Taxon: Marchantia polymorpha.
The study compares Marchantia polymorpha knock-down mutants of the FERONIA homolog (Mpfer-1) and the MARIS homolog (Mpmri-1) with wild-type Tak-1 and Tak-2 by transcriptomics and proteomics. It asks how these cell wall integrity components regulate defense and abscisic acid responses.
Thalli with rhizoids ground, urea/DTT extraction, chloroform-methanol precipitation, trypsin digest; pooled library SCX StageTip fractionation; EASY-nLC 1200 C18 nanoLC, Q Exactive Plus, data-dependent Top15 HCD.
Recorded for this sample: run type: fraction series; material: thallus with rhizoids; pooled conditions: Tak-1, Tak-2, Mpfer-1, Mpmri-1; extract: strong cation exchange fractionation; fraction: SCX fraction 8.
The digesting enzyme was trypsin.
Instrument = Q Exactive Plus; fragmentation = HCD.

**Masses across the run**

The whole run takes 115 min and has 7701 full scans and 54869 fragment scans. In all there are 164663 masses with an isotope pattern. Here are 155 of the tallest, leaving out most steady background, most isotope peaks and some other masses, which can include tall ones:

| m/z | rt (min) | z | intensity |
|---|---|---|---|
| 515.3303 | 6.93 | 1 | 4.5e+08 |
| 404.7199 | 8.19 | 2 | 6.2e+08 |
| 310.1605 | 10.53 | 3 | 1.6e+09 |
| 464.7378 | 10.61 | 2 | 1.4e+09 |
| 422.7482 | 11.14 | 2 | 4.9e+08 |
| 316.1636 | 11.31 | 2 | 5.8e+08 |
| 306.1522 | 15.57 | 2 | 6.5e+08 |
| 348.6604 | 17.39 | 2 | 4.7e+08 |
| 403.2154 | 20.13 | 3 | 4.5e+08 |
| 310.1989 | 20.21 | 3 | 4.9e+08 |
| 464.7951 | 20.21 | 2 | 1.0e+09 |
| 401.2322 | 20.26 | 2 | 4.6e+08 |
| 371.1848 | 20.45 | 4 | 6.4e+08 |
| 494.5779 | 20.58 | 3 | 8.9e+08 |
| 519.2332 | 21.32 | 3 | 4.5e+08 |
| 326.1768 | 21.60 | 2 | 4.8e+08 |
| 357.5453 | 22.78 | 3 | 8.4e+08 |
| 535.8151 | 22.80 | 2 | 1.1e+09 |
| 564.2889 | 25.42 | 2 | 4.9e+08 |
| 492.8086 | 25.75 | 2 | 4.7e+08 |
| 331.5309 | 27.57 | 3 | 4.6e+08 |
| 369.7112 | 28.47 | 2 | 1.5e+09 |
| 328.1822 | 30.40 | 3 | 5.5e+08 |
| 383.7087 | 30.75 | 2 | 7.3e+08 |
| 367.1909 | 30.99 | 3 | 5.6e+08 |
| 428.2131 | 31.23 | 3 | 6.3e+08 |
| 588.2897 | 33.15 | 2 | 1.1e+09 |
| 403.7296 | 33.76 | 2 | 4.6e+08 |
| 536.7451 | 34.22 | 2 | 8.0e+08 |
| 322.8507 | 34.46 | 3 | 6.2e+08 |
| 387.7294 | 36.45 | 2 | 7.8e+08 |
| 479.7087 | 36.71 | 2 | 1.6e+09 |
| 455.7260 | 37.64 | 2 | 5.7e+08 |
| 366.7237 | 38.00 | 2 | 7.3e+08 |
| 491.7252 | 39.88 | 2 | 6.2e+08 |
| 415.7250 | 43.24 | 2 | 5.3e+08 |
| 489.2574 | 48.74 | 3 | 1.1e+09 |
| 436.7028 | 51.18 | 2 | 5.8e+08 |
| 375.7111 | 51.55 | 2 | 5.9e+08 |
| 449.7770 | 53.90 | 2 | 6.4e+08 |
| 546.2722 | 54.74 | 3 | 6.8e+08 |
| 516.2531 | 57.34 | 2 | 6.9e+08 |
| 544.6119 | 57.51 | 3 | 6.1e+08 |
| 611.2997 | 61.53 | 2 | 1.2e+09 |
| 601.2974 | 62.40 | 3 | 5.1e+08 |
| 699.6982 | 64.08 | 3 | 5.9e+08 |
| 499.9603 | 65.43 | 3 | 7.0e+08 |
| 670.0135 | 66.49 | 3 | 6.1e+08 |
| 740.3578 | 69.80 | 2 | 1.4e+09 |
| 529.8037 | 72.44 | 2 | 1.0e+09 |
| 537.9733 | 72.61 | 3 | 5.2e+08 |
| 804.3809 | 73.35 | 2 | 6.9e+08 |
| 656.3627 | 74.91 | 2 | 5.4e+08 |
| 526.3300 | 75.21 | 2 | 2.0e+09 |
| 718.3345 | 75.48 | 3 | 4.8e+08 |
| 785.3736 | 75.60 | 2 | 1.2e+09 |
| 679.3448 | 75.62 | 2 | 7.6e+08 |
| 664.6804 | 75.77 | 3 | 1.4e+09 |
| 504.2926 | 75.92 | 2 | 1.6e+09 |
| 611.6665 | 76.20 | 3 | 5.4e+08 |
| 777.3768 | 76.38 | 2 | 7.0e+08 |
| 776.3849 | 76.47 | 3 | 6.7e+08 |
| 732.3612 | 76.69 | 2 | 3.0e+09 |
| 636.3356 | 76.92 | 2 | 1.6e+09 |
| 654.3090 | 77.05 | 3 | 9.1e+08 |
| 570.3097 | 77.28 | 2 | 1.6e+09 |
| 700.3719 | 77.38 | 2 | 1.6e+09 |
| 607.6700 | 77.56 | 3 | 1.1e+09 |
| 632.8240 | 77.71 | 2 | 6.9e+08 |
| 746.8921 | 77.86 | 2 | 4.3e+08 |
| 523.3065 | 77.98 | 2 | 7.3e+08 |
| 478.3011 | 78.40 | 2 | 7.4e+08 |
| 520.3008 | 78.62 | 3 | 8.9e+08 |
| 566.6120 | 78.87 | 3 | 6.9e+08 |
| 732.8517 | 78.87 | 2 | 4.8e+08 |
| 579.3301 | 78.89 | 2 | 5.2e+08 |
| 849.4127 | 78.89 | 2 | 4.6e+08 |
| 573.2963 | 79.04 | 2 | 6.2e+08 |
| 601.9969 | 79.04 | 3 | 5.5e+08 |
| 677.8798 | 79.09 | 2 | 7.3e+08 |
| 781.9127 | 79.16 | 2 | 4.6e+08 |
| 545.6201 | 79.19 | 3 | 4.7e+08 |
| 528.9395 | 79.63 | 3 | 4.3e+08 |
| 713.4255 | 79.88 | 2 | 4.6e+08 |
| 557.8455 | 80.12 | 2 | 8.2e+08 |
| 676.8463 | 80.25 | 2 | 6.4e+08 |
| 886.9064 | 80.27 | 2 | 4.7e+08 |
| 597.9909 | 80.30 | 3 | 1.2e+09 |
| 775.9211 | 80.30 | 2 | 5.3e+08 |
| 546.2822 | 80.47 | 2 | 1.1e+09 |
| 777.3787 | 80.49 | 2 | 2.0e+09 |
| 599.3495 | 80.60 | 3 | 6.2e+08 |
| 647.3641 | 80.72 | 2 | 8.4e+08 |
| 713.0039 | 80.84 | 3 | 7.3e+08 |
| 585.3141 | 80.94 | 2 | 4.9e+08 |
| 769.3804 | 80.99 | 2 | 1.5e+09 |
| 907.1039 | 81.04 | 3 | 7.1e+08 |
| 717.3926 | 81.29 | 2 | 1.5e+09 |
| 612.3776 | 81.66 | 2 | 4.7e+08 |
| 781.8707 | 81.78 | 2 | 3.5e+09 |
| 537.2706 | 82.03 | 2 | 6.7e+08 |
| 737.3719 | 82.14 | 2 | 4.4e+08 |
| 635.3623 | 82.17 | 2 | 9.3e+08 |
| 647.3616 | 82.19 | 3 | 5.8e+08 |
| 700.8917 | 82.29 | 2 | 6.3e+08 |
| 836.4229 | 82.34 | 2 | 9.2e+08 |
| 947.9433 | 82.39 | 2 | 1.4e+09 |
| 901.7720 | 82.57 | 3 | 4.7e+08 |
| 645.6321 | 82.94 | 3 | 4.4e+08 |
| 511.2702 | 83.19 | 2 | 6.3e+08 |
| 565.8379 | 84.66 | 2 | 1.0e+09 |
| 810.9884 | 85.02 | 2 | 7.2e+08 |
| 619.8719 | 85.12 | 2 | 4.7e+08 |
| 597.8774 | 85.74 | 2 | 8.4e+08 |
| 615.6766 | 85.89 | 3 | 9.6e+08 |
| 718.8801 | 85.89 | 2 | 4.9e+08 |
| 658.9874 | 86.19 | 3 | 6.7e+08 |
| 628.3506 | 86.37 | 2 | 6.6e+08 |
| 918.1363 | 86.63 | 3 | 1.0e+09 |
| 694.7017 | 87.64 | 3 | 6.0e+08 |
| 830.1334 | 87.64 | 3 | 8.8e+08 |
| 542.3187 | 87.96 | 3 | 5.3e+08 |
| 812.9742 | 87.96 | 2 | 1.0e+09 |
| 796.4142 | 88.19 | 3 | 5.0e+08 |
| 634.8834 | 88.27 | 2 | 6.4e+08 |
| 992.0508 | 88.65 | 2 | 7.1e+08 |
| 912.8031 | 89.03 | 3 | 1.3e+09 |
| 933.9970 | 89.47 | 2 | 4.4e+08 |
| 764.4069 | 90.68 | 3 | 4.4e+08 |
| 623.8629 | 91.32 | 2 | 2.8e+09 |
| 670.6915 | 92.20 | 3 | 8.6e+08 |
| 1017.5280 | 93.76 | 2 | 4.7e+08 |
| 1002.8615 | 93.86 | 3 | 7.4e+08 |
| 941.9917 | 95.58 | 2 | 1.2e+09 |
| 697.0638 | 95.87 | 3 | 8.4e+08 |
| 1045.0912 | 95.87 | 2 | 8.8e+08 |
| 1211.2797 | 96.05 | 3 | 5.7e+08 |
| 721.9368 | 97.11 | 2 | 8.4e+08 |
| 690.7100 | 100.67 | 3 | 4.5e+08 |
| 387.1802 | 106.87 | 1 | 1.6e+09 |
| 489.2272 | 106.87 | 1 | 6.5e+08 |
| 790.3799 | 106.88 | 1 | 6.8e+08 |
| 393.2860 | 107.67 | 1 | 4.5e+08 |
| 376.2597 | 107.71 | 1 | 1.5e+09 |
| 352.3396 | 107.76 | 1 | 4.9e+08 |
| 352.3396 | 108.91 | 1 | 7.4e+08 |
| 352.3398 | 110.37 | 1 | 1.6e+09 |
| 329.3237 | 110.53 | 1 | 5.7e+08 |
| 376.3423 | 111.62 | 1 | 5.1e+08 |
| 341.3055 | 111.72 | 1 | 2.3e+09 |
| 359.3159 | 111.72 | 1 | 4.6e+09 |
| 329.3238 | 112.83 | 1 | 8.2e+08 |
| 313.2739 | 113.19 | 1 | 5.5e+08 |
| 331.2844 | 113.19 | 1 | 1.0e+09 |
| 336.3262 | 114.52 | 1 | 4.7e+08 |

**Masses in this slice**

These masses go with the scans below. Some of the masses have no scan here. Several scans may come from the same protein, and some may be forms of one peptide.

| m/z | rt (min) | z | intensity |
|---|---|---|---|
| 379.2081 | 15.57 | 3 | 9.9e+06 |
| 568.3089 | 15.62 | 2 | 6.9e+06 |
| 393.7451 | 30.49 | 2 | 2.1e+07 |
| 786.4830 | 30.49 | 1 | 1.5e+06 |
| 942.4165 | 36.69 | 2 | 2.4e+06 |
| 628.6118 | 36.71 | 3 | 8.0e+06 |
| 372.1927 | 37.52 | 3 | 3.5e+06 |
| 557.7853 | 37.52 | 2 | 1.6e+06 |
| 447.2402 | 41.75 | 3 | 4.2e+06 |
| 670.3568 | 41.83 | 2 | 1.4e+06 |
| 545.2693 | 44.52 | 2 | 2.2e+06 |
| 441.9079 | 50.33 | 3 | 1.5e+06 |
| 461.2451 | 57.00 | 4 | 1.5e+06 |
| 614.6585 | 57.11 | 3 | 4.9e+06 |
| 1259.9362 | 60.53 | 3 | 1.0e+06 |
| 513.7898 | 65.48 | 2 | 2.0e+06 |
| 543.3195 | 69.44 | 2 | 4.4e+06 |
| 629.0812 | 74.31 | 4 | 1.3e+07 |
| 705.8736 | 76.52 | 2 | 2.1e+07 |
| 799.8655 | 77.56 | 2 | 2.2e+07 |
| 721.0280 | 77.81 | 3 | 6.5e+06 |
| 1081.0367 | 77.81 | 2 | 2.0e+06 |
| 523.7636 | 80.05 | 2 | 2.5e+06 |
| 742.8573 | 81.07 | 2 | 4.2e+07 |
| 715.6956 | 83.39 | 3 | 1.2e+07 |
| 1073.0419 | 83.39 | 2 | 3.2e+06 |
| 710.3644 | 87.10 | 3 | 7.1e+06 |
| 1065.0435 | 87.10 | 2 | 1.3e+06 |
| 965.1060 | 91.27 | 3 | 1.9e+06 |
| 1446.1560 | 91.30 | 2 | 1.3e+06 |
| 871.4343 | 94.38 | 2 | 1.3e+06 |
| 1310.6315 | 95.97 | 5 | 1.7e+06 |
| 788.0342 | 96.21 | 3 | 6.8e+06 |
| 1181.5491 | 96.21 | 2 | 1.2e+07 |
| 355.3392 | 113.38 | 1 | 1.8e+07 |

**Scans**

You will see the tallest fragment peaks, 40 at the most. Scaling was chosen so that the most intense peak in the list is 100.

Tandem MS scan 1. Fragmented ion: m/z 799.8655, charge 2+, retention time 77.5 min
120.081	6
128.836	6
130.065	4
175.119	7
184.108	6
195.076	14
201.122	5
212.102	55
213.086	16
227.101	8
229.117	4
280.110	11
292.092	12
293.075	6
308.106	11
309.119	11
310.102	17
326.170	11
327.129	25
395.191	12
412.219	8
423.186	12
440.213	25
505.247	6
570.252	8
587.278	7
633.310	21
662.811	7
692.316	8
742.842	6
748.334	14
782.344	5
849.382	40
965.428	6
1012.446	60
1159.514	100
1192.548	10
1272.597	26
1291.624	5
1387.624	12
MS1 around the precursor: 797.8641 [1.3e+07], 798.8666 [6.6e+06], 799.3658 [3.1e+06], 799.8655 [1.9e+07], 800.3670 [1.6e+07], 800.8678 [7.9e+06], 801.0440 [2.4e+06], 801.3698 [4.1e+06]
Candidate: NPDIFYTDQSGWR
Certainty: confident, 99%
Fragment annotation:
F immonium	120.08
y1	175.12
a2	184.11
b2-NH3	195.08
int DI-CO	201.12
b2	212.10
int PD	213.09
int DI	229.12
b3-H2O	309.12
b3-NH3	310.10
int PDI	326.17
b3	327.13
a4	412.22
b4-NH3	423.19
b4	440.21
y4	505.25
b5-NH3	570.25
b5	587.28
y5	633.31
y12++	742.84
y6	748.33
y7	849.38
y8	1012.45
y9	1159.51
y10	1272.60
y11	1387.62

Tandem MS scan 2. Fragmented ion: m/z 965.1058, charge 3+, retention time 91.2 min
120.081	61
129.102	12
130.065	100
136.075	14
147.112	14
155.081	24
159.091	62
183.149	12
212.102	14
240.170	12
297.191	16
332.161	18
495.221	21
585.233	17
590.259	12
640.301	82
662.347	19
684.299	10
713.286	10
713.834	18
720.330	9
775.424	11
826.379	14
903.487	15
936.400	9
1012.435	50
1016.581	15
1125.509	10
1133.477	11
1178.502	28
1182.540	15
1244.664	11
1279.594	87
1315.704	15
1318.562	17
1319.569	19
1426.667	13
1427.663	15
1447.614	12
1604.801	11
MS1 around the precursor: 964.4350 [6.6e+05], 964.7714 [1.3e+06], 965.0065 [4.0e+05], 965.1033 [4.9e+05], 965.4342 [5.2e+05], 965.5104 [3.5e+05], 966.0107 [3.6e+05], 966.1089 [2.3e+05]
Candidate: YPAYPQSENQWTFPGIGELQC[Carbamidomethyl]YDK via the M+2 peak
Certainty: confident, 99%
Fragment annotation:
F immonium	120.08
y1-H2O	129.10
Y immonium	136.08
y1	147.11
int PG	155.08
W immonium	159.09
b3	332.16
b4	495.22
y4	585.23
y11++	640.30
y5	713.29
y12++	713.83
b6	720.33
y6	826.38
b8	936.40
y8	1012.44
y9	1125.51
b10	1178.50
y10	1182.54
y11	1279.59
y12	1426.67
y12 iso1	1427.66
b12-H2O	1447.61

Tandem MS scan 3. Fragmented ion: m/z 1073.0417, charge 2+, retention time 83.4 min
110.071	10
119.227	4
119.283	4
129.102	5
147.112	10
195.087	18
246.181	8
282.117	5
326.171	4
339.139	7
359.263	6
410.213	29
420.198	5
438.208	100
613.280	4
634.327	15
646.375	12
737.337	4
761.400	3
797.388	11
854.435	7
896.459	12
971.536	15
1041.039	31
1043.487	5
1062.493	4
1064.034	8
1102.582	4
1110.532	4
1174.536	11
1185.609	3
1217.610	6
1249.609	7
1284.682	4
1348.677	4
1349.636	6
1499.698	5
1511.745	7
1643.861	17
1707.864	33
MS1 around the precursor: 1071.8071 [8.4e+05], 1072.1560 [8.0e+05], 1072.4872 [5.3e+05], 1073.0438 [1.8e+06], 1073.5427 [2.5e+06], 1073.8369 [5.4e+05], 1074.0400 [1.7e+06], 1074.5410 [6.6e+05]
Candidate: HGSGVPVYVM[Oxidation]MPLDSAELVK
Certainty: confident, 98%
Fragment annotation:
H immonium	110.07
y1-H2O	129.10
y1	147.11
b2	195.09
y2	246.18
b3	282.12
int PLD	326.17
b4	339.14
y3	359.26
a5	410.21
b5-H2O	420.20
b5	438.21
int PLDSAE	613.28
b7	634.33
y6	646.38
int PVYVM[Oxidation]M	737.34
y7	761.40
b8	797.39
y15++	854.44
b9	896.46
y9	971.54
precursor-CH4SO++	1041.04
b10	1043.49
precursor-H2O++	1064.03
y10	1102.58
b11-CH4SO	1110.53
b11	1174.54
y11-CH4SO	1185.61
y11	1249.61
y12-CH4SO	1284.68
y12	1348.68
b14	1499.70
y13	1511.75
y15-CH4SO	1643.86
y15	1707.86

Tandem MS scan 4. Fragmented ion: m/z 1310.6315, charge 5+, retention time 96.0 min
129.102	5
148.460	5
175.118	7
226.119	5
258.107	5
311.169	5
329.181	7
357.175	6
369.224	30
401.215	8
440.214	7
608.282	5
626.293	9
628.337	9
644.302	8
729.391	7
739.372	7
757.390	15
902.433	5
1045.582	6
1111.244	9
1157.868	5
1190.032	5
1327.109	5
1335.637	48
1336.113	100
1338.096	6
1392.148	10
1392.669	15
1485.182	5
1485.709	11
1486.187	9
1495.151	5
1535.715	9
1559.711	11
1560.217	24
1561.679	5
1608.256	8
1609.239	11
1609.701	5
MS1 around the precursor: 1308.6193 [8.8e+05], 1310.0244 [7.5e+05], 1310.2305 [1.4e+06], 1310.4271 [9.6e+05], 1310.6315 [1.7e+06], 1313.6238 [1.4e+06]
Candidate: no confident match

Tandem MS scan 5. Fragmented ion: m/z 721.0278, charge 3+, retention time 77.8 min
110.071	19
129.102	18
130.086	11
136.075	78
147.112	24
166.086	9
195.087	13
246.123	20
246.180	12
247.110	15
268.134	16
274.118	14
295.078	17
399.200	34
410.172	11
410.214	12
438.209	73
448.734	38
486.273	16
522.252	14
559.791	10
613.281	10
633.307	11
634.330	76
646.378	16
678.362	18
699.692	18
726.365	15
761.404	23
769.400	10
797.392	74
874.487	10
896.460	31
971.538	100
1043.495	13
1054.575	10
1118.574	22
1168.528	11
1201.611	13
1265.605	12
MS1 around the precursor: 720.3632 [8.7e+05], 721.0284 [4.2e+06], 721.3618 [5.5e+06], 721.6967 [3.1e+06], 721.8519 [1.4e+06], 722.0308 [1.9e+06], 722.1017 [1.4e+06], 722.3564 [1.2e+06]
Relative to scan 3, the neutral mass is about 15.99 Da heavier. The peaks in common include scan 3's b8, b9, b10, y1, y2, y6, y7 and y9. Shifted by that mass: scan 3's y10 to 1118.57, y11 to 1265.61.
Candidate: HGSGVPVYVM[Oxidation]M[Oxidation]PLDSAELVK
Certainty: confident, 99%
Fragment annotation:
H immonium	110.07
y1-H2O	129.10
y1-NH3	130.09
Y immonium	136.08
y1	147.11
b2	195.09
y2	246.18
int VM[Oxidation]	247.11
b6++	268.13
int M[Oxidation]M[Oxidation]	295.08
b8++	399.20
int YVM[Oxidation]	410.17
a5	410.21
b5	438.21
b9++	448.73
y9++	486.27
b10++	522.25
y10++	559.79
int PLDSAE	613.28
y11++	633.31
b7	634.33
y6	646.38
precursor-CH4SO+++	699.69
y7	761.40
a8	769.40
b8	797.39
y8	874.49
b9	896.46
y9	971.54
b10	1043.50
y10-CH4SO	1054.58
y10	1118.57
y11-CH4SO	1201.61
y11	1265.61

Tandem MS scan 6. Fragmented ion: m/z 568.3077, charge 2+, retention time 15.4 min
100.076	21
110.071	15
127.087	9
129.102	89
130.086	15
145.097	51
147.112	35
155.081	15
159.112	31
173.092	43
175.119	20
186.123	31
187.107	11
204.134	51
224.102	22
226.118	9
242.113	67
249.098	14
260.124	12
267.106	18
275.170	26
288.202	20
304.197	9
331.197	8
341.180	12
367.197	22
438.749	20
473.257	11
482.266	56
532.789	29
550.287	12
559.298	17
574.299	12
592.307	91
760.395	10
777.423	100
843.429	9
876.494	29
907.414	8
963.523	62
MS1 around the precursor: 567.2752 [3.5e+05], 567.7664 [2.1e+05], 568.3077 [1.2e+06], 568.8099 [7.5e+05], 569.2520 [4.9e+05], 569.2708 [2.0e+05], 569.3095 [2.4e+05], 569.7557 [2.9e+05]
Candidate: ATSVGKPQYGK
Certainty: confident, 99%
Fragment annotation:
y1-H2O	129.10
y1-NH3	130.09
a2	145.10
y1	147.11
b2-H2O	155.08
b2	173.09
y2-H2O	186.12
y2-NH3	187.11
y2	204.13
int PQ	226.12
b3-H2O	242.11
b3	260.12
b4-H2O	341.18
y3	367.20
y8++	438.75
y9-H2O++	473.26
y9++	482.27
y10++	532.79
precursor-H2O++	559.30
y5	592.31
y7-NH3	760.40
y7	777.42
y8	876.49
y9	963.52

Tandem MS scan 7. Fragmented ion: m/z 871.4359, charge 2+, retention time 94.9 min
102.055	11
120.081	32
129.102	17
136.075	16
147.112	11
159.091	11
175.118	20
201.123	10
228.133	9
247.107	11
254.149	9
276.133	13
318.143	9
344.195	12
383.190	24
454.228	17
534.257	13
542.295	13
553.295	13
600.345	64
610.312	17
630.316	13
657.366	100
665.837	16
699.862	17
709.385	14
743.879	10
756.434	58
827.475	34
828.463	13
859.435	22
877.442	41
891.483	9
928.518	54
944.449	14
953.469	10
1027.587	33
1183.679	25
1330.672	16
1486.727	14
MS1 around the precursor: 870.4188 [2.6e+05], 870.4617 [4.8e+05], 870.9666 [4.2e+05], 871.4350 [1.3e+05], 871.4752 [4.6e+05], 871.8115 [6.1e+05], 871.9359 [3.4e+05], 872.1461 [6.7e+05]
Candidate: no peptide assigned
Part of the spectrum fits: YTAPTPFVPGVEAVGVVTAVGPGLTGR/3 at m/z 871.48, with y1 175.12, b5 534.26, y6 600.35, y7 657.37, y8 756.43, y9 827.48, b8 877.44, y10 928.52, y11 1027.59, y13 1183.68, b13 1330.67

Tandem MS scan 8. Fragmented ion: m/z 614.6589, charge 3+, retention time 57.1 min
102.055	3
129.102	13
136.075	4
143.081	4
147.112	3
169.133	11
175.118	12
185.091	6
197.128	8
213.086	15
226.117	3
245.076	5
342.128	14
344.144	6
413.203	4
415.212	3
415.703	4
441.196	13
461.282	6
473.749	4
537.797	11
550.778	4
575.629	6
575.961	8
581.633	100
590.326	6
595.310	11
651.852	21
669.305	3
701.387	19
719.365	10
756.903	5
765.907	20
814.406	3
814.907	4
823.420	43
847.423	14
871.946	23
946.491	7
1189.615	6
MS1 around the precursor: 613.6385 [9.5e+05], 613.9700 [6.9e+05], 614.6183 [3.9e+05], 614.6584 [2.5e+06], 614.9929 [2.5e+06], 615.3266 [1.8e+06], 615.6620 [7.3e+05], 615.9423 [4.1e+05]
Candidate: VPDEVIDKVQEETGKR
Certainty: confident, 99%
Fragment annotation:
E immonium	102.06
a2	169.13
y1	175.12
int PD-CO	185.09
b2	197.13
int PD	213.09
int DE	245.08
int PDE	342.13
int DEV	344.14
a4	413.20
y7-H2O++	415.21
y7-NH3++	415.70
b4	441.20
y4	461.28
y8++	473.75
y9++	537.80
y15+++	581.63
y5	590.33
y10++	595.31
y11++	651.85
int PDEVID	669.31
y12++	701.39
y6	719.37
y13-H2O++	756.90
y13++	765.91
y14-NH3++	814.91
y14++	823.42
y7	847.42
y15++	871.95
y8	946.49
y10	1189.62

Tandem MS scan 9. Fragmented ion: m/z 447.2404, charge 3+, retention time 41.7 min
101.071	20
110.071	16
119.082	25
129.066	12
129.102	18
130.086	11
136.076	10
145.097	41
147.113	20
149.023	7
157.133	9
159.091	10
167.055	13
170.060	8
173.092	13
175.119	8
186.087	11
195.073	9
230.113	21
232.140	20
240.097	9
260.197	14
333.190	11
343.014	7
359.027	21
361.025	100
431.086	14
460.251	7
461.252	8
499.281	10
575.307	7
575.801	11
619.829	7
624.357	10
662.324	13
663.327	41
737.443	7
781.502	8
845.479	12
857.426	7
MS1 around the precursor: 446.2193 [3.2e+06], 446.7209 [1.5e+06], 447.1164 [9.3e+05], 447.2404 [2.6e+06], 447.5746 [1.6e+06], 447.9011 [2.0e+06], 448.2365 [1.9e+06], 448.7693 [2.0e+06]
Candidate: TAQGHPM[Oxidation]LVELK
Certainty: probable, 90%
Fragment annotation:
Q immonium	101.07
H immonium	110.07
y1-H2O	129.10
y1-NH3	130.09
a2	145.10
y1	147.11
b2	173.09
y2	260.20
y10-H2O++	575.31
y10-NH3++	575.80
y11++	619.83
y7	845.48

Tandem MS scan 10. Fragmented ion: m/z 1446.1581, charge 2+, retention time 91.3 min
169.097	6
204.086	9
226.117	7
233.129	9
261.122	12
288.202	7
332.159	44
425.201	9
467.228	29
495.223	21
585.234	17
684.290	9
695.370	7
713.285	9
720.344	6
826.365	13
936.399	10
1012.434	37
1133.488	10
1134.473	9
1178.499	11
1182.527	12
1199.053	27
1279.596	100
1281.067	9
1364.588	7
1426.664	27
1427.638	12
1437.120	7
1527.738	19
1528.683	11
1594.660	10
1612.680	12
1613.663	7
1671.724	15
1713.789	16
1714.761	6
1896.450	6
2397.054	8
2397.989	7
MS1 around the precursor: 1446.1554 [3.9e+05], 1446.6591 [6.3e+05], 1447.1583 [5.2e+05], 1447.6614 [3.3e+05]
Candidate: YPAYPQSENQWTFPGIGELQC[Carbamidomethyl]YDK
Certainty: confident, 99%
Fragment annotation:
int PA	169.10
int PQ	226.12
a2	233.13
b2	261.12
b3	332.16
y3	425.20
a4	467.23
b4	495.22
y4	585.23
int PQSENQ	684.29
y5	713.29
b6	720.34
y6	826.37
b8	936.40
y8	1012.43
b10	1178.50
y10	1182.53
y20++	1199.05
y11	1279.60
b11	1364.59
y12	1426.66
precursor-H2O++	1437.12
y13	1527.74
b13-H2O	1594.66
b13	1612.68
y14	1713.79
y20	2397.05

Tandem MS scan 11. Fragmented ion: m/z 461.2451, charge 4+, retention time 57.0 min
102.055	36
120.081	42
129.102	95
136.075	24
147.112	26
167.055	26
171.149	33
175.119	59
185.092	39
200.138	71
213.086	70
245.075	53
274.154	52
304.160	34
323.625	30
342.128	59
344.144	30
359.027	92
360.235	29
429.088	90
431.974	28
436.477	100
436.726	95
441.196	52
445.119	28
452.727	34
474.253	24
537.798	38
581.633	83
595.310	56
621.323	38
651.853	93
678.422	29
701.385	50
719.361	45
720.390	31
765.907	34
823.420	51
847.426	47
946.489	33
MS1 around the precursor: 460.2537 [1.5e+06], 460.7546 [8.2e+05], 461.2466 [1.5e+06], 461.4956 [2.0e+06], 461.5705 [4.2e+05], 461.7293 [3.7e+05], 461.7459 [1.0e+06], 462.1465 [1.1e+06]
The same neutral mass as scan 8, in a different charge state and at about the same time. Shared peaks include that scan's y8, y9++, y10++, y11++, y12++, y13++, y14++ and y15+++.
Candidate: VPDEVIDKVQEETGKR
Certainty: confident, 99%
Fragment annotation:
E immonium	102.06
y1	175.12
int PDE	342.13
int DEV	344.14
y3	360.24
y15++++	436.48
y15++++ iso1	436.73
b4	441.20
y9++	537.80
y15+++	581.63
y10++	595.31
y11++	651.85
y12++	701.39
y6	719.36
y13++	765.91
y14++	823.42
y7	847.43
y8	946.49

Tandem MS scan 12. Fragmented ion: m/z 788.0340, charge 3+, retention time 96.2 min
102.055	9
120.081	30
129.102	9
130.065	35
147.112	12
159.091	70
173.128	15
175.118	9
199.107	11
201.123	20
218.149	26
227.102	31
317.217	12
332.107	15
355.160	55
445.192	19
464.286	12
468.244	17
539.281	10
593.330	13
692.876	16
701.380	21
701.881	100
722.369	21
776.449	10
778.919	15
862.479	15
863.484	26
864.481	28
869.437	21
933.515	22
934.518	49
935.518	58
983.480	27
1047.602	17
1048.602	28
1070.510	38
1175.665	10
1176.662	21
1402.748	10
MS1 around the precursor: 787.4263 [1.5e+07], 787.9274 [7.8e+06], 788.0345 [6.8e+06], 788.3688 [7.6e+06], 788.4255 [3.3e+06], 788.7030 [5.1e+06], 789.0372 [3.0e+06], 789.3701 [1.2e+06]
Candidate: LSEDLFTGENWSNFEEFVAK
Certainty: confident, 99%
Fragment annotation:
E immonium	102.06
F immonium	120.08
y1-H2O	129.10
y1	147.11
W immonium	159.09
a2	173.13
b2	201.12
y2	218.15
y3	317.22
int SED	332.11
b4	445.19
y4	464.29
y5	593.33
y6	722.37
y7	869.44
y8	983.48
y9	1070.51

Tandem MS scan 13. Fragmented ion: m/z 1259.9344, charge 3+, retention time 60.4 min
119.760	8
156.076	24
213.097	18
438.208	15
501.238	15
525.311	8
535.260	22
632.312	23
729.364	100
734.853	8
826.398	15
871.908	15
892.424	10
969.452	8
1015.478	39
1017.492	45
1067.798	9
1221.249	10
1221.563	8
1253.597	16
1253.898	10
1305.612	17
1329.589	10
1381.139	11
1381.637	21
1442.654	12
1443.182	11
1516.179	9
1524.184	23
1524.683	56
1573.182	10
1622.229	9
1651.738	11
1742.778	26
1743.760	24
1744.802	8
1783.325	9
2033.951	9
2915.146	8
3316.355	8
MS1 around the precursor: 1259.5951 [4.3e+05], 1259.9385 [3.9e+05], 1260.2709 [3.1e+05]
Candidate: not identified

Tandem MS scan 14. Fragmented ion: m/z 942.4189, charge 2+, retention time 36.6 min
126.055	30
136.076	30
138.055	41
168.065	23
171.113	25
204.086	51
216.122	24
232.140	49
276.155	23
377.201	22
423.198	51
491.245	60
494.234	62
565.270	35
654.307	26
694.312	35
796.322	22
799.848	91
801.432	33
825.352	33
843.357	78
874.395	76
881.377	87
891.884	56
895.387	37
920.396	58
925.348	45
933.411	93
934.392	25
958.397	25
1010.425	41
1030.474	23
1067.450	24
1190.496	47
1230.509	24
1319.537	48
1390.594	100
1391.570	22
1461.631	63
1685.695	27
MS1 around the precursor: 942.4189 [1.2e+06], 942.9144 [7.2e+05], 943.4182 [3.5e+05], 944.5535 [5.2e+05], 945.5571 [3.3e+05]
Candidate: TPSHAAEC[Carbamidomethyl]GVGYYNTEK
Certainty: confident, 99%
Fragment annotation:
Y immonium	136.08
a2	171.11
y2	276.16
y3	377.20
b4	423.20
y4	491.25
b5	494.23
b6	565.27
y5	654.31
b7	694.31
b15-NH3++	796.32
y14++	799.85
y15++	843.36
y7	874.40
y16++	891.88
precursor-H2O++	933.41
b10	1010.43
y9	1030.47
b11	1067.45
y10	1190.50
b12	1230.51
y11	1319.54
y12	1390.59
y13	1461.63
y15	1685.70

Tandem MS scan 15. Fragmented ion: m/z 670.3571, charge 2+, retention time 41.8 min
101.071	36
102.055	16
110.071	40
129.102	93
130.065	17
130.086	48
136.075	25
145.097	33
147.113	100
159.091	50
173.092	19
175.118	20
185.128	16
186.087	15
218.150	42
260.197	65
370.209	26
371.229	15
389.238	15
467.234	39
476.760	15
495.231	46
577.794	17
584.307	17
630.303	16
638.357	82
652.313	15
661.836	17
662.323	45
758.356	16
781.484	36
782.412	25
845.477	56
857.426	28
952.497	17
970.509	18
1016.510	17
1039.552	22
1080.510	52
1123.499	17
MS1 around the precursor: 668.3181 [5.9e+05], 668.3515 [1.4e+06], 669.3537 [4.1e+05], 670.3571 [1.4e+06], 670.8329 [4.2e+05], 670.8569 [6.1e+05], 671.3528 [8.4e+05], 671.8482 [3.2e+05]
Same neutral mass as scan 9, in a different charge state and at about the same time. Shared peaks include that scan's b2, y1, y2 and y7.
Candidate: TAQGHPM[Oxidation]LVELK
Certainty: confident, 99%
Fragment annotation:
Q immonium	101.07
E immonium	102.06
H immonium	110.07
y1-H2O	129.10
y1-NH3	130.09
a2	145.10
y1	147.11
b2	173.09
int QG	186.09
y2	260.20
y3-H2O	371.23
y3	389.24
b9-H2O++	467.23
b5	495.23
y10++	584.31
precursor-CH4SO++	638.36
precursor-NH3++	661.84
y7-CH4SO	781.48
y7	845.48
b10-CH4SO	1016.51
y9	1039.55
b10	1080.51

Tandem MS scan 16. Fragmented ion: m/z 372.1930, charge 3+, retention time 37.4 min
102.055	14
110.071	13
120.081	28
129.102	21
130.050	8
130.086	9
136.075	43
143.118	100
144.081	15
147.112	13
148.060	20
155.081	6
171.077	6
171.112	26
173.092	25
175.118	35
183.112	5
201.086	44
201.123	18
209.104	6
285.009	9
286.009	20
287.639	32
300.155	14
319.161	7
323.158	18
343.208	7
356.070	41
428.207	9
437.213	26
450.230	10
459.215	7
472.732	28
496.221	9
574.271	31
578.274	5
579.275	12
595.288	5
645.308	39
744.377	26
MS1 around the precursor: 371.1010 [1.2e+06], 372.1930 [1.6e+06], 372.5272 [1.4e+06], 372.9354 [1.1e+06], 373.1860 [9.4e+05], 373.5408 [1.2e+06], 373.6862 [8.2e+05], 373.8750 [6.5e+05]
Candidate: AVAEVAHFDR
Certainty: confident, 99%
Fragment annotation:
E immonium	102.06
H immonium	110.07
F immonium	120.08
a2	143.12
b2	171.11
int AE-CO	173.09
y1	175.12
int AE	201.09
int AH	209.10
y4++	287.64
int VAE	300.16
y5++	323.16
y7-H2O++	428.21
y3	437.21
y8++	472.73
y4	574.27
y5	645.31
y6	744.38

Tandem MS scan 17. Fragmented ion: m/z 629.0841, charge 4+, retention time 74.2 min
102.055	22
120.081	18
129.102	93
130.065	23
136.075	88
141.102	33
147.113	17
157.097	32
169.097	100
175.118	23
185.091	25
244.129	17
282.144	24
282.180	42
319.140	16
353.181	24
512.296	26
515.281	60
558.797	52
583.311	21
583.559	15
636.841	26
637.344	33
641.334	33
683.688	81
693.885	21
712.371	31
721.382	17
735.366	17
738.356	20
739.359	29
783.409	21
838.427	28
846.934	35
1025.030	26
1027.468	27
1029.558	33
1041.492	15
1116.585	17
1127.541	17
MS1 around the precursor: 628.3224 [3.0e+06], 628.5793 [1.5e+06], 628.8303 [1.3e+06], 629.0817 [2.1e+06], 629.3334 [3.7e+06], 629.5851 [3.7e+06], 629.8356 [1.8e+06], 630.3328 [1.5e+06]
Candidate: none found

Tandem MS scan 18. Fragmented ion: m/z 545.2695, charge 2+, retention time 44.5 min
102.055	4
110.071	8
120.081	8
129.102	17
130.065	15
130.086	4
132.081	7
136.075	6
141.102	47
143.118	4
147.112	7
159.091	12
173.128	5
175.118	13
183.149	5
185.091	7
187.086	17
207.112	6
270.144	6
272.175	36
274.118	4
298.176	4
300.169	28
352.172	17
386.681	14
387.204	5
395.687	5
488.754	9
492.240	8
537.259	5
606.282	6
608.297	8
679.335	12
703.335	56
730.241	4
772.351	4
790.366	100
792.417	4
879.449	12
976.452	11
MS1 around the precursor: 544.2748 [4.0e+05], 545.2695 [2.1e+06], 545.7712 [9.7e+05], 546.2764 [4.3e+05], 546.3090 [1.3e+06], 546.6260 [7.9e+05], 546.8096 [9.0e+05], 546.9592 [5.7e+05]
Candidate: LWSPNTSER
Certainty: confident, 99%
Fragment annotation:
E immonium	102.06
W immonium	159.09
y1	175.12
int SP	185.09
a2	272.18
int WS	274.12
b2	300.17
y6++	352.17
y7-H2O++	386.68
b3	387.20
y7++	395.69
y4	492.24
y5	606.28
y6	703.34
y7-H2O	772.35
y7	790.37
y8	976.45

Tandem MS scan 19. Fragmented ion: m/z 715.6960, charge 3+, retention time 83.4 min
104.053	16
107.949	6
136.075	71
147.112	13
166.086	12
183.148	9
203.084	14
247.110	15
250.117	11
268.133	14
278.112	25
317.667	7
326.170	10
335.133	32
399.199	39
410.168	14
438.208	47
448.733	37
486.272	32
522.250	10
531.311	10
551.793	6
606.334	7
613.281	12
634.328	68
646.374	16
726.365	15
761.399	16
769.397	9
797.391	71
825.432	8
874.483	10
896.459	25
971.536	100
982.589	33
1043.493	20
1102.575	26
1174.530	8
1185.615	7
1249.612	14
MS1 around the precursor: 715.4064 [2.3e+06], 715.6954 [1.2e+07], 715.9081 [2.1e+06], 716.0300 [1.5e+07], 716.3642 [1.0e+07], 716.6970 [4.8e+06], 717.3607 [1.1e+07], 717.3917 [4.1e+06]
Same neutral mass as scan 3, at another charge and at about the same time. The peaks in common include that scan's b10, b11, y1, y6, y7, y9, y10 and y11.
Candidate: HGSGVPVYVM[Oxidation]MPLDSAELVK
Certainty: confident, 99%
Fragment annotation:
M immonium	104.05
Y immonium	136.08
y1	147.11
int VM[Oxidation]	247.11
b6++	268.13
b7++	317.67
int PLD	326.17
b8++	399.20
b5	438.21
b9++	448.73
y9++	486.27
b10++	522.25
y10++	551.79
a7	606.33
int PLDSAE	613.28
b7	634.33
y6	646.37
y7	761.40
a8	769.40
b8	797.39
y8	874.48
b9	896.46
y9	971.54
b10	1043.49
y10	1102.58
b11	1174.53
y11-CH4SO	1185.62
y11	1249.61

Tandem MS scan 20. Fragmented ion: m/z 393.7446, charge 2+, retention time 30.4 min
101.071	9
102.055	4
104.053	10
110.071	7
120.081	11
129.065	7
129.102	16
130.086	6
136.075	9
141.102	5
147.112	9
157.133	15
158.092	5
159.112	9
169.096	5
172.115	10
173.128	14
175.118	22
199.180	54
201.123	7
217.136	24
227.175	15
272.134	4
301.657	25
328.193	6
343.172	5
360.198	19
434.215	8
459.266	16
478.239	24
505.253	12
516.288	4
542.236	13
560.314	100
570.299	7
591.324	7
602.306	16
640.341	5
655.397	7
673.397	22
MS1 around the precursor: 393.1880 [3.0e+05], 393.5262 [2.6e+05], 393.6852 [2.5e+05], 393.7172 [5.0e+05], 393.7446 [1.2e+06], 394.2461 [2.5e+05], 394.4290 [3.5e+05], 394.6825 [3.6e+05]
Candidate: ILTVANR
Certainty: probable, 95%
Fragment annotation:
y1-NH3	158.09
int TV-CO	173.13
y1	175.12
a2	199.18
int TV	201.12
b2	227.18
y2-NH3	272.13
y6-H2O++	328.19
y3-NH3	343.17
y3	360.20
y4	459.27
y5	560.31
y6	673.40

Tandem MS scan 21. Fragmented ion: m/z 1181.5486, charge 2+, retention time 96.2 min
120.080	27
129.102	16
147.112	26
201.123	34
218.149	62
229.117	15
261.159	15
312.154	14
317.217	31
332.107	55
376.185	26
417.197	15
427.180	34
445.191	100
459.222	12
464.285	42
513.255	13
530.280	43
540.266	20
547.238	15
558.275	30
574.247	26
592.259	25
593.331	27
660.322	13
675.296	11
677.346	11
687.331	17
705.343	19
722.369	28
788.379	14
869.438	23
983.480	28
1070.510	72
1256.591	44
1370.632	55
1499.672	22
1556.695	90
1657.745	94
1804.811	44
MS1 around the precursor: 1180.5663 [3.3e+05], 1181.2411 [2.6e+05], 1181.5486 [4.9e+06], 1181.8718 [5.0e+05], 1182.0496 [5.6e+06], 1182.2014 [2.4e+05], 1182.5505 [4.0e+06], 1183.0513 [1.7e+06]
The same neutral mass as scan 12, at another charge and at about the same time. Shared peaks include that scan's y2, y3, y4, y5, y6, y7, y8 and y9.
Candidate: LSEDLFTGENWSNFEEFVAK
Certainty: confident, 99%
Fragment annotation:
F immonium	120.08
y1-H2O	129.10
y1	147.11
b2	201.12
y2	218.15
int DL	229.12
int LF	261.16
b3-H2O	312.15
y3	317.22
int SED	332.11
int DLF	376.19
a4	417.20
b4-H2O	427.18
b4	445.19
y4	464.29
a5	530.28
b5-H2O	540.27
b5	558.28
y5	593.33
a6	677.35
b6-H2O	687.33
b6	705.34
y6	722.37
b7-H2O	788.38
y7	869.44
y8	983.48
y9	1070.51
y10	1256.59
y11	1370.63
y12	1499.67
y13	1556.70
y14	1657.75
y15	1804.81

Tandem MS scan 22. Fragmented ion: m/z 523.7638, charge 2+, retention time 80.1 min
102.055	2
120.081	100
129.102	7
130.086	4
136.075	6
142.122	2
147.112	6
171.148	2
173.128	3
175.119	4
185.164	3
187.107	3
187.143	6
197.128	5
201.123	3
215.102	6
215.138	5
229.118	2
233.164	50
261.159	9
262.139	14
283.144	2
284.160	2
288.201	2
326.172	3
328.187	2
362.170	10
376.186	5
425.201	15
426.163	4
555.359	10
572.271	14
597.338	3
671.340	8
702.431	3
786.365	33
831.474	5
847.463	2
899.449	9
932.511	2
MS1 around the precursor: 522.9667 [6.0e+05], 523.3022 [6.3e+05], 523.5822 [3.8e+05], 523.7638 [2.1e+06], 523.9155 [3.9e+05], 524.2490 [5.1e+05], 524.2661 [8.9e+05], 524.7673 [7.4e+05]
Candidate: FLDVFYDK
Certainty: confident, 99%
Fragment annotation:
F immonium	120.08
y1-H2O	129.10
y1-NH3	130.09
Y immonium	136.08
y1	147.11
int DV-CO	187.11
int LD-CO	201.12
int DV	215.10
int LD	229.12
a2	233.16
b2	261.16
y2	262.14
int LDV	328.19
int DVF	362.17
b3	376.19
y3	425.20
int FYD	426.16
y4	572.27
y5	671.34
y6	786.37
y7	899.45

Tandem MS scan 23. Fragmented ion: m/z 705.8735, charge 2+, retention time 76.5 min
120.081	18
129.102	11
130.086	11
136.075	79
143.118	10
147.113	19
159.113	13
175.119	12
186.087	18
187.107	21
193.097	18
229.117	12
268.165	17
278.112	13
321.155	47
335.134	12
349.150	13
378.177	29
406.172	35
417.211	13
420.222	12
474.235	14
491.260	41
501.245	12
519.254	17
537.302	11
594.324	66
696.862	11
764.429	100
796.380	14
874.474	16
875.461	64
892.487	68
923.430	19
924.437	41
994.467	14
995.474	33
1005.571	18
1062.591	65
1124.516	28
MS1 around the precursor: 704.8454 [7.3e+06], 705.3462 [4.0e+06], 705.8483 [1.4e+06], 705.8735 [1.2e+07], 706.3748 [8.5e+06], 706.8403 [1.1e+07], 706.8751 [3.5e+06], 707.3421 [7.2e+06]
Candidate: AGGYGIQGIGGSFVK
Certainty: confident, 99%
Fragment annotation:
F immonium	120.08
y1-H2O	129.10
y1-NH3	130.09
Y immonium	136.08
y1	147.11
b3	186.09
int GGY	278.11
a4	321.16
int GGYG	335.13
b4	349.15
a5	378.18
b5	406.17
a6	491.26
b6-H2O	501.25
b6	519.25
y5	537.30
y6	594.32
precursor-H2O++	696.86
y8	764.43
y9-H2O	874.47
y9-NH3	875.46
y9	892.49
y10	1005.57
y11	1062.59

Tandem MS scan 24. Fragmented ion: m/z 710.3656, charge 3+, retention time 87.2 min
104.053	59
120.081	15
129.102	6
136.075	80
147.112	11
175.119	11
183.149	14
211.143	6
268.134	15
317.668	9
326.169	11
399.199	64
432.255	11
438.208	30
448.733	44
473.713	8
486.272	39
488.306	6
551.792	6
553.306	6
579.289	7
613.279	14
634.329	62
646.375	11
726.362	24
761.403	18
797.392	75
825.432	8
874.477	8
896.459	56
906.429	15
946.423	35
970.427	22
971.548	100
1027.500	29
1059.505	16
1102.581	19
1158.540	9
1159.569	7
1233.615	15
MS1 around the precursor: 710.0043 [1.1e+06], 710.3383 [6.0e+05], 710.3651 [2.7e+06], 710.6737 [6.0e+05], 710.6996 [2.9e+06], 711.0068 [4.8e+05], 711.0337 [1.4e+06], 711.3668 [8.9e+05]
Compared with scan 19, the neutral mass is about 15.99 Da lighter. The peaks in common include that scan's b9++, y1, y6, y7, y8, y9++, y10 and y10++. Shifted by that mass: that scan's b10 to 1027.50, b11 to 1158.54, y11 to 1233.62.
Candidate: HGSGVPVYVMMPLDSAELVK
Certainty: confident, 99%
Fragment annotation:
M immonium	104.05
y1-H2O	129.10
Y immonium	136.08
y1	147.11
int PL-CO	183.15
int PL	211.14
b6++	268.13
b7++	317.67
int PLD	326.17
b8++	399.20
b5	438.21
b9++	448.73
y9++	486.27
y4	488.31
y10++	551.79
int PLDSAE	613.28
b7	634.33
y6	646.38
y7	761.40
b8	797.39
y8	874.48
b9	896.46
b10	1027.50
y10	1102.58
b11	1158.54
y11	1233.62
Apparently also in the isolation window: LRGPEYDDLVDEFM[Oxidation]SAVR/3 at m/z 710.01, with y1 175.12, y4 432.26, b5 553.31, y5 579.29, y6 726.36, b8 946.42, y8 970.43, b9 1059.51

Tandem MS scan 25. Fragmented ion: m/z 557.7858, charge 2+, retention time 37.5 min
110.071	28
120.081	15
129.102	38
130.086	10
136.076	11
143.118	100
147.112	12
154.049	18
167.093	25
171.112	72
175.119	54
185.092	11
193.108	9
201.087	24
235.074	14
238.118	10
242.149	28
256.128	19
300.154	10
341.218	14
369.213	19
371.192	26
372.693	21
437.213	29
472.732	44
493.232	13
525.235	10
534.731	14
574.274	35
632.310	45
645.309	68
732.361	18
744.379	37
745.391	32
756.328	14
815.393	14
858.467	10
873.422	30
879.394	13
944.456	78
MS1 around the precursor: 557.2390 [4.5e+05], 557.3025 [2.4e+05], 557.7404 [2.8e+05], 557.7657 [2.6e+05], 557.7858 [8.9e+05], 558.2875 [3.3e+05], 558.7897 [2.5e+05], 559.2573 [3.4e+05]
Same neutral mass as scan 16, at another charge and at about the same time. The peaks in common include that scan's b2, y1, y3, y4, y5, y6 and y8++.
Candidate: AVAEVAHFDR
Certainty: confident, 99%
Fragment annotation:
H immonium	110.07
F immonium	120.08
a2	143.12
b2	171.11
y1	175.12
int AE	201.09
b3	242.15
int VAE	300.15
b4	371.19
y6++	372.69
y3	437.21
y8++	472.73
y4	574.27
y5	645.31
y6	744.38
y7	873.42
y8	944.46

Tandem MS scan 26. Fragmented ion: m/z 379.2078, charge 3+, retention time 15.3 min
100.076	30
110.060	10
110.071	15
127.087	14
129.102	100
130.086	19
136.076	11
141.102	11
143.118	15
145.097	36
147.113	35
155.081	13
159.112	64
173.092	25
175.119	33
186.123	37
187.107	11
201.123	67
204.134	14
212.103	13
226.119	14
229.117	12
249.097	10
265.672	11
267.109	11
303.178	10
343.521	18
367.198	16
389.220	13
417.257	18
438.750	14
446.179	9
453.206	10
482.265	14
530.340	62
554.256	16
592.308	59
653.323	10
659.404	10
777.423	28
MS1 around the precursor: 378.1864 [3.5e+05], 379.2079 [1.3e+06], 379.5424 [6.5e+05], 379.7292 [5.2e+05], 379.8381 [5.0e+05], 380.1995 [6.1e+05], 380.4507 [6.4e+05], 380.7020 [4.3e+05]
Same neutral mass as scan 6, in a different charge state and at about the same time. The peaks in common include scan 6's b2, y1, y2, y3, y5, y7, y8++ and y9++.
Candidate: ATSVGKPQYGK
Certainty: confident, 99%
Fragment annotation:
y1-H2O	129.10
y1-NH3	130.09
Y immonium	136.08
a2	145.10
y1	147.11
b2-H2O	155.08
b2	173.09
y2-H2O	186.12
y2-NH3	187.11
y2	204.13
y3	367.20
y7++	389.22
y8++	438.75
y9++	482.27
y5	592.31
y7	777.42

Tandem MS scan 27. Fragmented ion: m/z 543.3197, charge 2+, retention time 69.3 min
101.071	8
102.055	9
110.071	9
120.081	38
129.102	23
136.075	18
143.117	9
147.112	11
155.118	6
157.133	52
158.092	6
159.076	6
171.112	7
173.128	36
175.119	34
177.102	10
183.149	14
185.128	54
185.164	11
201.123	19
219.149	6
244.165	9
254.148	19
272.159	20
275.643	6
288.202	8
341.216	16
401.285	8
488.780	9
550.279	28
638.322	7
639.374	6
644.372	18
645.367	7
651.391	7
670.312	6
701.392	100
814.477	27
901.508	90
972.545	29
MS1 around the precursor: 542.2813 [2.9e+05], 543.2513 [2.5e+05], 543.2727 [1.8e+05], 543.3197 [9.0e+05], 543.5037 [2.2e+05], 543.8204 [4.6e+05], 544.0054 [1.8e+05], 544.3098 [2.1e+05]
Candidate: LASLGNEILR
Certainty: confident, 99%
Fragment annotation:
E immonium	102.06
int LG-CO	143.12
a2	157.13
y1-NH3	158.09
int AS	159.08
int LG	171.11
int SL-CO	173.13
y1	175.12
b2	185.13
int SL	201.12
a3	244.17
b3-H2O	254.15
b3	272.16
y2	288.20
y3	401.29
y5	644.37
y6	701.39
y7	814.48
y8	901.51
y9	972.55

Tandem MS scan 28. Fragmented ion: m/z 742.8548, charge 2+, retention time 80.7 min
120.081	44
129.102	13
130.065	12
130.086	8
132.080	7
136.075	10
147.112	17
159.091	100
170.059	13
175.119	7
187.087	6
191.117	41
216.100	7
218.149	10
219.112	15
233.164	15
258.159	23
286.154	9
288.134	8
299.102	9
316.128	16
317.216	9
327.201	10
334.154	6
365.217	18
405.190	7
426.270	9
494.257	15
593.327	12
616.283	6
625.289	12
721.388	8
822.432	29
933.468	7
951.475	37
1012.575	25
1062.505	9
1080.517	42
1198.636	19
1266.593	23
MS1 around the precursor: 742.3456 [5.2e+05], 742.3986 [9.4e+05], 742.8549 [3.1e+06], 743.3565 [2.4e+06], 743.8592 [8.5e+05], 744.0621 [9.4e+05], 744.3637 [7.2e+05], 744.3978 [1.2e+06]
Candidate: AFWEETQVEFAK
Certainty: confident, 99%
Fragment annotation:
F immonium	120.08
y1-H2O	129.10
y1-NH3	130.09
y1	147.11
W immonium	159.09
a2	191.12
y2	218.15
b2	219.11
int WE-CO	288.13
int WE	316.13
int FW	334.15
y3	365.22
b3	405.19
y4	494.26
y5	593.33
y10-NH3++	625.29
y6	721.39
y7	822.43
y8-H2O	933.47
y8	951.48
y9-H2O	1062.51
y9	1080.52
y10	1266.59

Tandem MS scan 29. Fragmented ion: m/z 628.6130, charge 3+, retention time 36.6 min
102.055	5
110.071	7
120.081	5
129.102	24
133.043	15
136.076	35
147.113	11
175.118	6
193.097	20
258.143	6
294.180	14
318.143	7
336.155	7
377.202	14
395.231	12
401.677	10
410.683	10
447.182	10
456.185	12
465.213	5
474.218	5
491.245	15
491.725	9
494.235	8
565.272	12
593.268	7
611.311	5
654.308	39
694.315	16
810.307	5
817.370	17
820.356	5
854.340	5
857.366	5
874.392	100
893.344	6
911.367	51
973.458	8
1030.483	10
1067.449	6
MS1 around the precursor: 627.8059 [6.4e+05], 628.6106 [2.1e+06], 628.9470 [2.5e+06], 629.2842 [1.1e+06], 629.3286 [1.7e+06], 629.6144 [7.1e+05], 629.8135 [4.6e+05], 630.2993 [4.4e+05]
The same neutral mass as scan 14, at another charge and at about the same time. Recurring here: scan 14's b6, b7, b11, y3, y4, y5, y7 and y9.
Candidate: TPSHAAEC[Carbamidomethyl]GVGYYNTEK
Certainty: confident, 99%
Fragment annotation:
E immonium	102.06
H immonium	110.07
y1-H2O	129.10
C(cam) immonium	133.04
Y immonium	136.08
y1	147.11
a3	258.14
y3	377.20
b9-H2O++	447.18
b9++	456.19
y4-NH3	474.22
y4	491.25
b5	494.24
b6	565.27
int PSHAAE	593.27
y5	654.31
b7	694.32
y6	817.37
b8	854.34
y7-NH3	857.37
y7	874.39
b9	911.37
y8	973.46
y9	1030.48
b11	1067.45

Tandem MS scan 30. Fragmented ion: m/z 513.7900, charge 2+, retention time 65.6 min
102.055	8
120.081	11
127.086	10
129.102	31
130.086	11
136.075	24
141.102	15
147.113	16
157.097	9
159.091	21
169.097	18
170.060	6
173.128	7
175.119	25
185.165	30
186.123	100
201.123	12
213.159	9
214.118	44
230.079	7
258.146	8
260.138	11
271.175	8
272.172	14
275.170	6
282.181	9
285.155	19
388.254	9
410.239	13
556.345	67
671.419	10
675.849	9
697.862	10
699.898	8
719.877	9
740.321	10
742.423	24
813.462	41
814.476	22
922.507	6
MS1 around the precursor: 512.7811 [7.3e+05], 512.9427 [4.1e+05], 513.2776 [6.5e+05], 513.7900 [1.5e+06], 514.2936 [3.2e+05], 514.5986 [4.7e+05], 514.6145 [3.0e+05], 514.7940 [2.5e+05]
Candidate: NVAWPALQK
Certainty: confident, 99%
Fragment annotation:
y1-H2O	129.10
y1-NH3	130.09
int PA-CO	141.10
y1	147.11
W immonium	159.09
int PA	169.10
a2	186.12
b2	214.12
y2-NH3	258.15
y2	275.17
int PAL	282.18
b3	285.16
y3	388.25
int PALQ	410.24
y5	556.35
y6	742.42
y7	813.46

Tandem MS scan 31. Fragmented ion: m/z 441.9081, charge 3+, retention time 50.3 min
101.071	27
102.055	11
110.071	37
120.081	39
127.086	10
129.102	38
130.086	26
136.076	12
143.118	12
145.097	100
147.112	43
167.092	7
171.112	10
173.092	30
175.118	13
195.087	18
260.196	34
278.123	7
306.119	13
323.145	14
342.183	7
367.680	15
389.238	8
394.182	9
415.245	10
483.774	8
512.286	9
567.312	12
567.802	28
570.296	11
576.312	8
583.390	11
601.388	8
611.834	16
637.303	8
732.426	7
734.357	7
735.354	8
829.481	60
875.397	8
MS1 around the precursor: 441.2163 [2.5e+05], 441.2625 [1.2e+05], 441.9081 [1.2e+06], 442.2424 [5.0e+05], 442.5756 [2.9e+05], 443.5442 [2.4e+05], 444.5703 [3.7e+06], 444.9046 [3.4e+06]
Against scan 9, this peptide measures about 16.00 Da lighter. Shared peaks include that scan's b2, y1 and y2. Shifted by that mass, divided by the ion's charge: scan 9's y7 to 829.48, y11++ to 611.83.
Candidate: TAQGHPMLVELK
Certainty: confident, 99%
Fragment annotation:
Q immonium	101.07
E immonium	102.06
H immonium	110.07
y1-H2O	129.10
y1-NH3	130.09
a2	145.10
y1	147.11
int GH-CO	167.09
b2	173.09
int GH	195.09
y2	260.20
int QGH	323.15
int PML	342.18
y3	389.24
int AQGH	394.18
y7++	415.25
y8++	483.77
y9++	512.29
y10-H2O++	567.31
y10-NH3++	567.80
int PMLVE	570.30
y10++	576.31
y5	601.39
y11++	611.83
y6	732.43
y7	829.48

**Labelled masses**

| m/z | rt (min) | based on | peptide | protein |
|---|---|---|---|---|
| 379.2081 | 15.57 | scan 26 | ATSVGKPQYGK | Beta-amylase (A0A176WRX4) |
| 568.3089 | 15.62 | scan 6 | ATSVGKPQYGK | Beta-amylase (A0A176WRX4) |
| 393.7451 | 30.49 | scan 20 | ILTVANR | Beta-amylase (A0A176WRX4) |
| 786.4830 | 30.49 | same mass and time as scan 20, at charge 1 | ILTVANR | Beta-amylase (A0A176WRX4) |
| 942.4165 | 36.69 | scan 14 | TPSHAAEC[Carbamidomethyl]GVGYYNTEK | Beta-amylase (A0A176WRX4) |
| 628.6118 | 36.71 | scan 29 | TPSHAAEC[Carbamidomethyl]GVGYYNTEK | Beta-amylase (A0A176WRX4) |
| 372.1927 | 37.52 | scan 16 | AVAEVAHFDR | Serine/threonine-protein phosphatase 4 regulatory subunit 3-like central domain-containing protein (A0AAF6BXT1) |
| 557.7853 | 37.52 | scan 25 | AVAEVAHFDR | Serine/threonine-protein phosphatase 4 regulatory subunit 3-like central domain-containing protein (A0AAF6BXT1) |
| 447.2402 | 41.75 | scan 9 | TAQGHPM[Oxidation]LVELK | LSM4 |
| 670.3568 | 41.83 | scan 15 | TAQGHPM[Oxidation]LVELK | LSM4 |
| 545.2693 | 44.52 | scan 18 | LWSPNTSER | Serine/threonine-protein phosphatase 4 regulatory subunit 3-like central domain-containing protein (A0AAF6BXT1) |
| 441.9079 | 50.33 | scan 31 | TAQGHPMLVELK | LSM4 |
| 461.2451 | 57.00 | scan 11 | VPDEVIDKVQEETGKR | LSM4 |
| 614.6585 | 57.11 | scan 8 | VPDEVIDKVQEETGKR | LSM4 |
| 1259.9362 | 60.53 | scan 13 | no label | - |
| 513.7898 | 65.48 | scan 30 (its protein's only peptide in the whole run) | NVAWPALQK | NADH dehydrogenase [ubiquinone] 1 alpha subcomplex subunit 11 (A0A176W9C0) (rests on one peptide) |
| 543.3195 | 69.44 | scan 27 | LASLGNEILR | Serine/threonine-protein phosphatase 4 regulatory subunit 3-like central domain-containing protein (A0AAF6BXT1) |
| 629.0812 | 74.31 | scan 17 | no label | - |
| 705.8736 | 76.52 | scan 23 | AGGYGIQGIGGSFVK | Maf-like protein (A0A176VM59) |
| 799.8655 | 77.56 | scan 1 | NPDIFYTDQSGWR | Beta-amylase (A0A176WRX4) |
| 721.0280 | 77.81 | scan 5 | HGSGVPVYVM[Oxidation]M[Oxidation]PLDSAELVK | Beta-amylase (A0A176WRX4) |
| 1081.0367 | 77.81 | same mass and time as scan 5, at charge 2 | HGSGVPVYVM[Oxidation]M[Oxidation]PLDSAELVK | Beta-amylase (A0A176WRX4) |
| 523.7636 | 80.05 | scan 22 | FLDVFYDK | Serine/threonine-protein phosphatase 4 regulatory subunit 3-like central domain-containing protein (A0AAF6BXT1) |
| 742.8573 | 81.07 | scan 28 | AFWEETQVEFAK | Maf-like protein (A0A176VM59) |
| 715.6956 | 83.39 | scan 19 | HGSGVPVYVM[Oxidation]MPLDSAELVK | Beta-amylase (A0A176WRX4) |
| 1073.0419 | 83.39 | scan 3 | HGSGVPVYVM[Oxidation]MPLDSAELVK | Beta-amylase (A0A176WRX4) |
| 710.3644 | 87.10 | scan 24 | HGSGVPVYVMMPLDSAELVK | Beta-amylase (A0A176WRX4) |
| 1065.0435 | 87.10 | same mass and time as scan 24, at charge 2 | HGSGVPVYVMMPLDSAELVK | Beta-amylase (A0A176WRX4) |
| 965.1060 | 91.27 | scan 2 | YPAYPQSENQWTFPGIGELQC[Carbamidomethyl]YDK via the M+2 peak | Beta-amylase (A0A176WRX4) |
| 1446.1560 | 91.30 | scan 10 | YPAYPQSENQWTFPGIGELQC[Carbamidomethyl]YDK | Beta-amylase (A0A176WRX4) |
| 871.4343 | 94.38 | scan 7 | no label | - |
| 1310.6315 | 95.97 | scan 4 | no label | - |
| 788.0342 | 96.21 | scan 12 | LSEDLFTGENWSNFEEFVAK | Beta-amylase (A0A176WRX4) |
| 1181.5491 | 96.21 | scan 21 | LSEDLFTGENWSNFEEFVAK | Beta-amylase (A0A176WRX4) |
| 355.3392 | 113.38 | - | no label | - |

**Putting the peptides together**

- Scans 1, 2, 3, 5, 6, 10, 12, 14, 19, 20, 21, 24, 26 and 29: 7 peptides of Beta-amylase (AXG93_4346s1230, A0A176WRX4). These scans cover residues 4-23, 114-126, 184-207, 217-227, 274-280, 302-318 and 417-436 of its 454 residues.
- Scans 8, 9, 11, 15 and 31: 2 peptides of U6 snRNA-associated Sm-like protein LSm4 (LSM4, A0AAF6AUU9). These scans cover residues 9-20 and 71-86 of its 151 residues.
- Scans 16, 18, 22, 25 and 27: 4 peptides of Serine/threonine-protein phosphatase 4 regulatory subunit 3-like central domain-containing protein (Mp_7g09510, A0AAF6BXT1). These scans cover residues 160-169, 329-337, 460-467 and 977-986 of its 999 residues.
- Scans 23 and 28: 2 peptides of Maf-like protein (AXG93_1275s1080, A0A176VM59). These scans cover residues 263-274 and 293-307 of its 346 residues.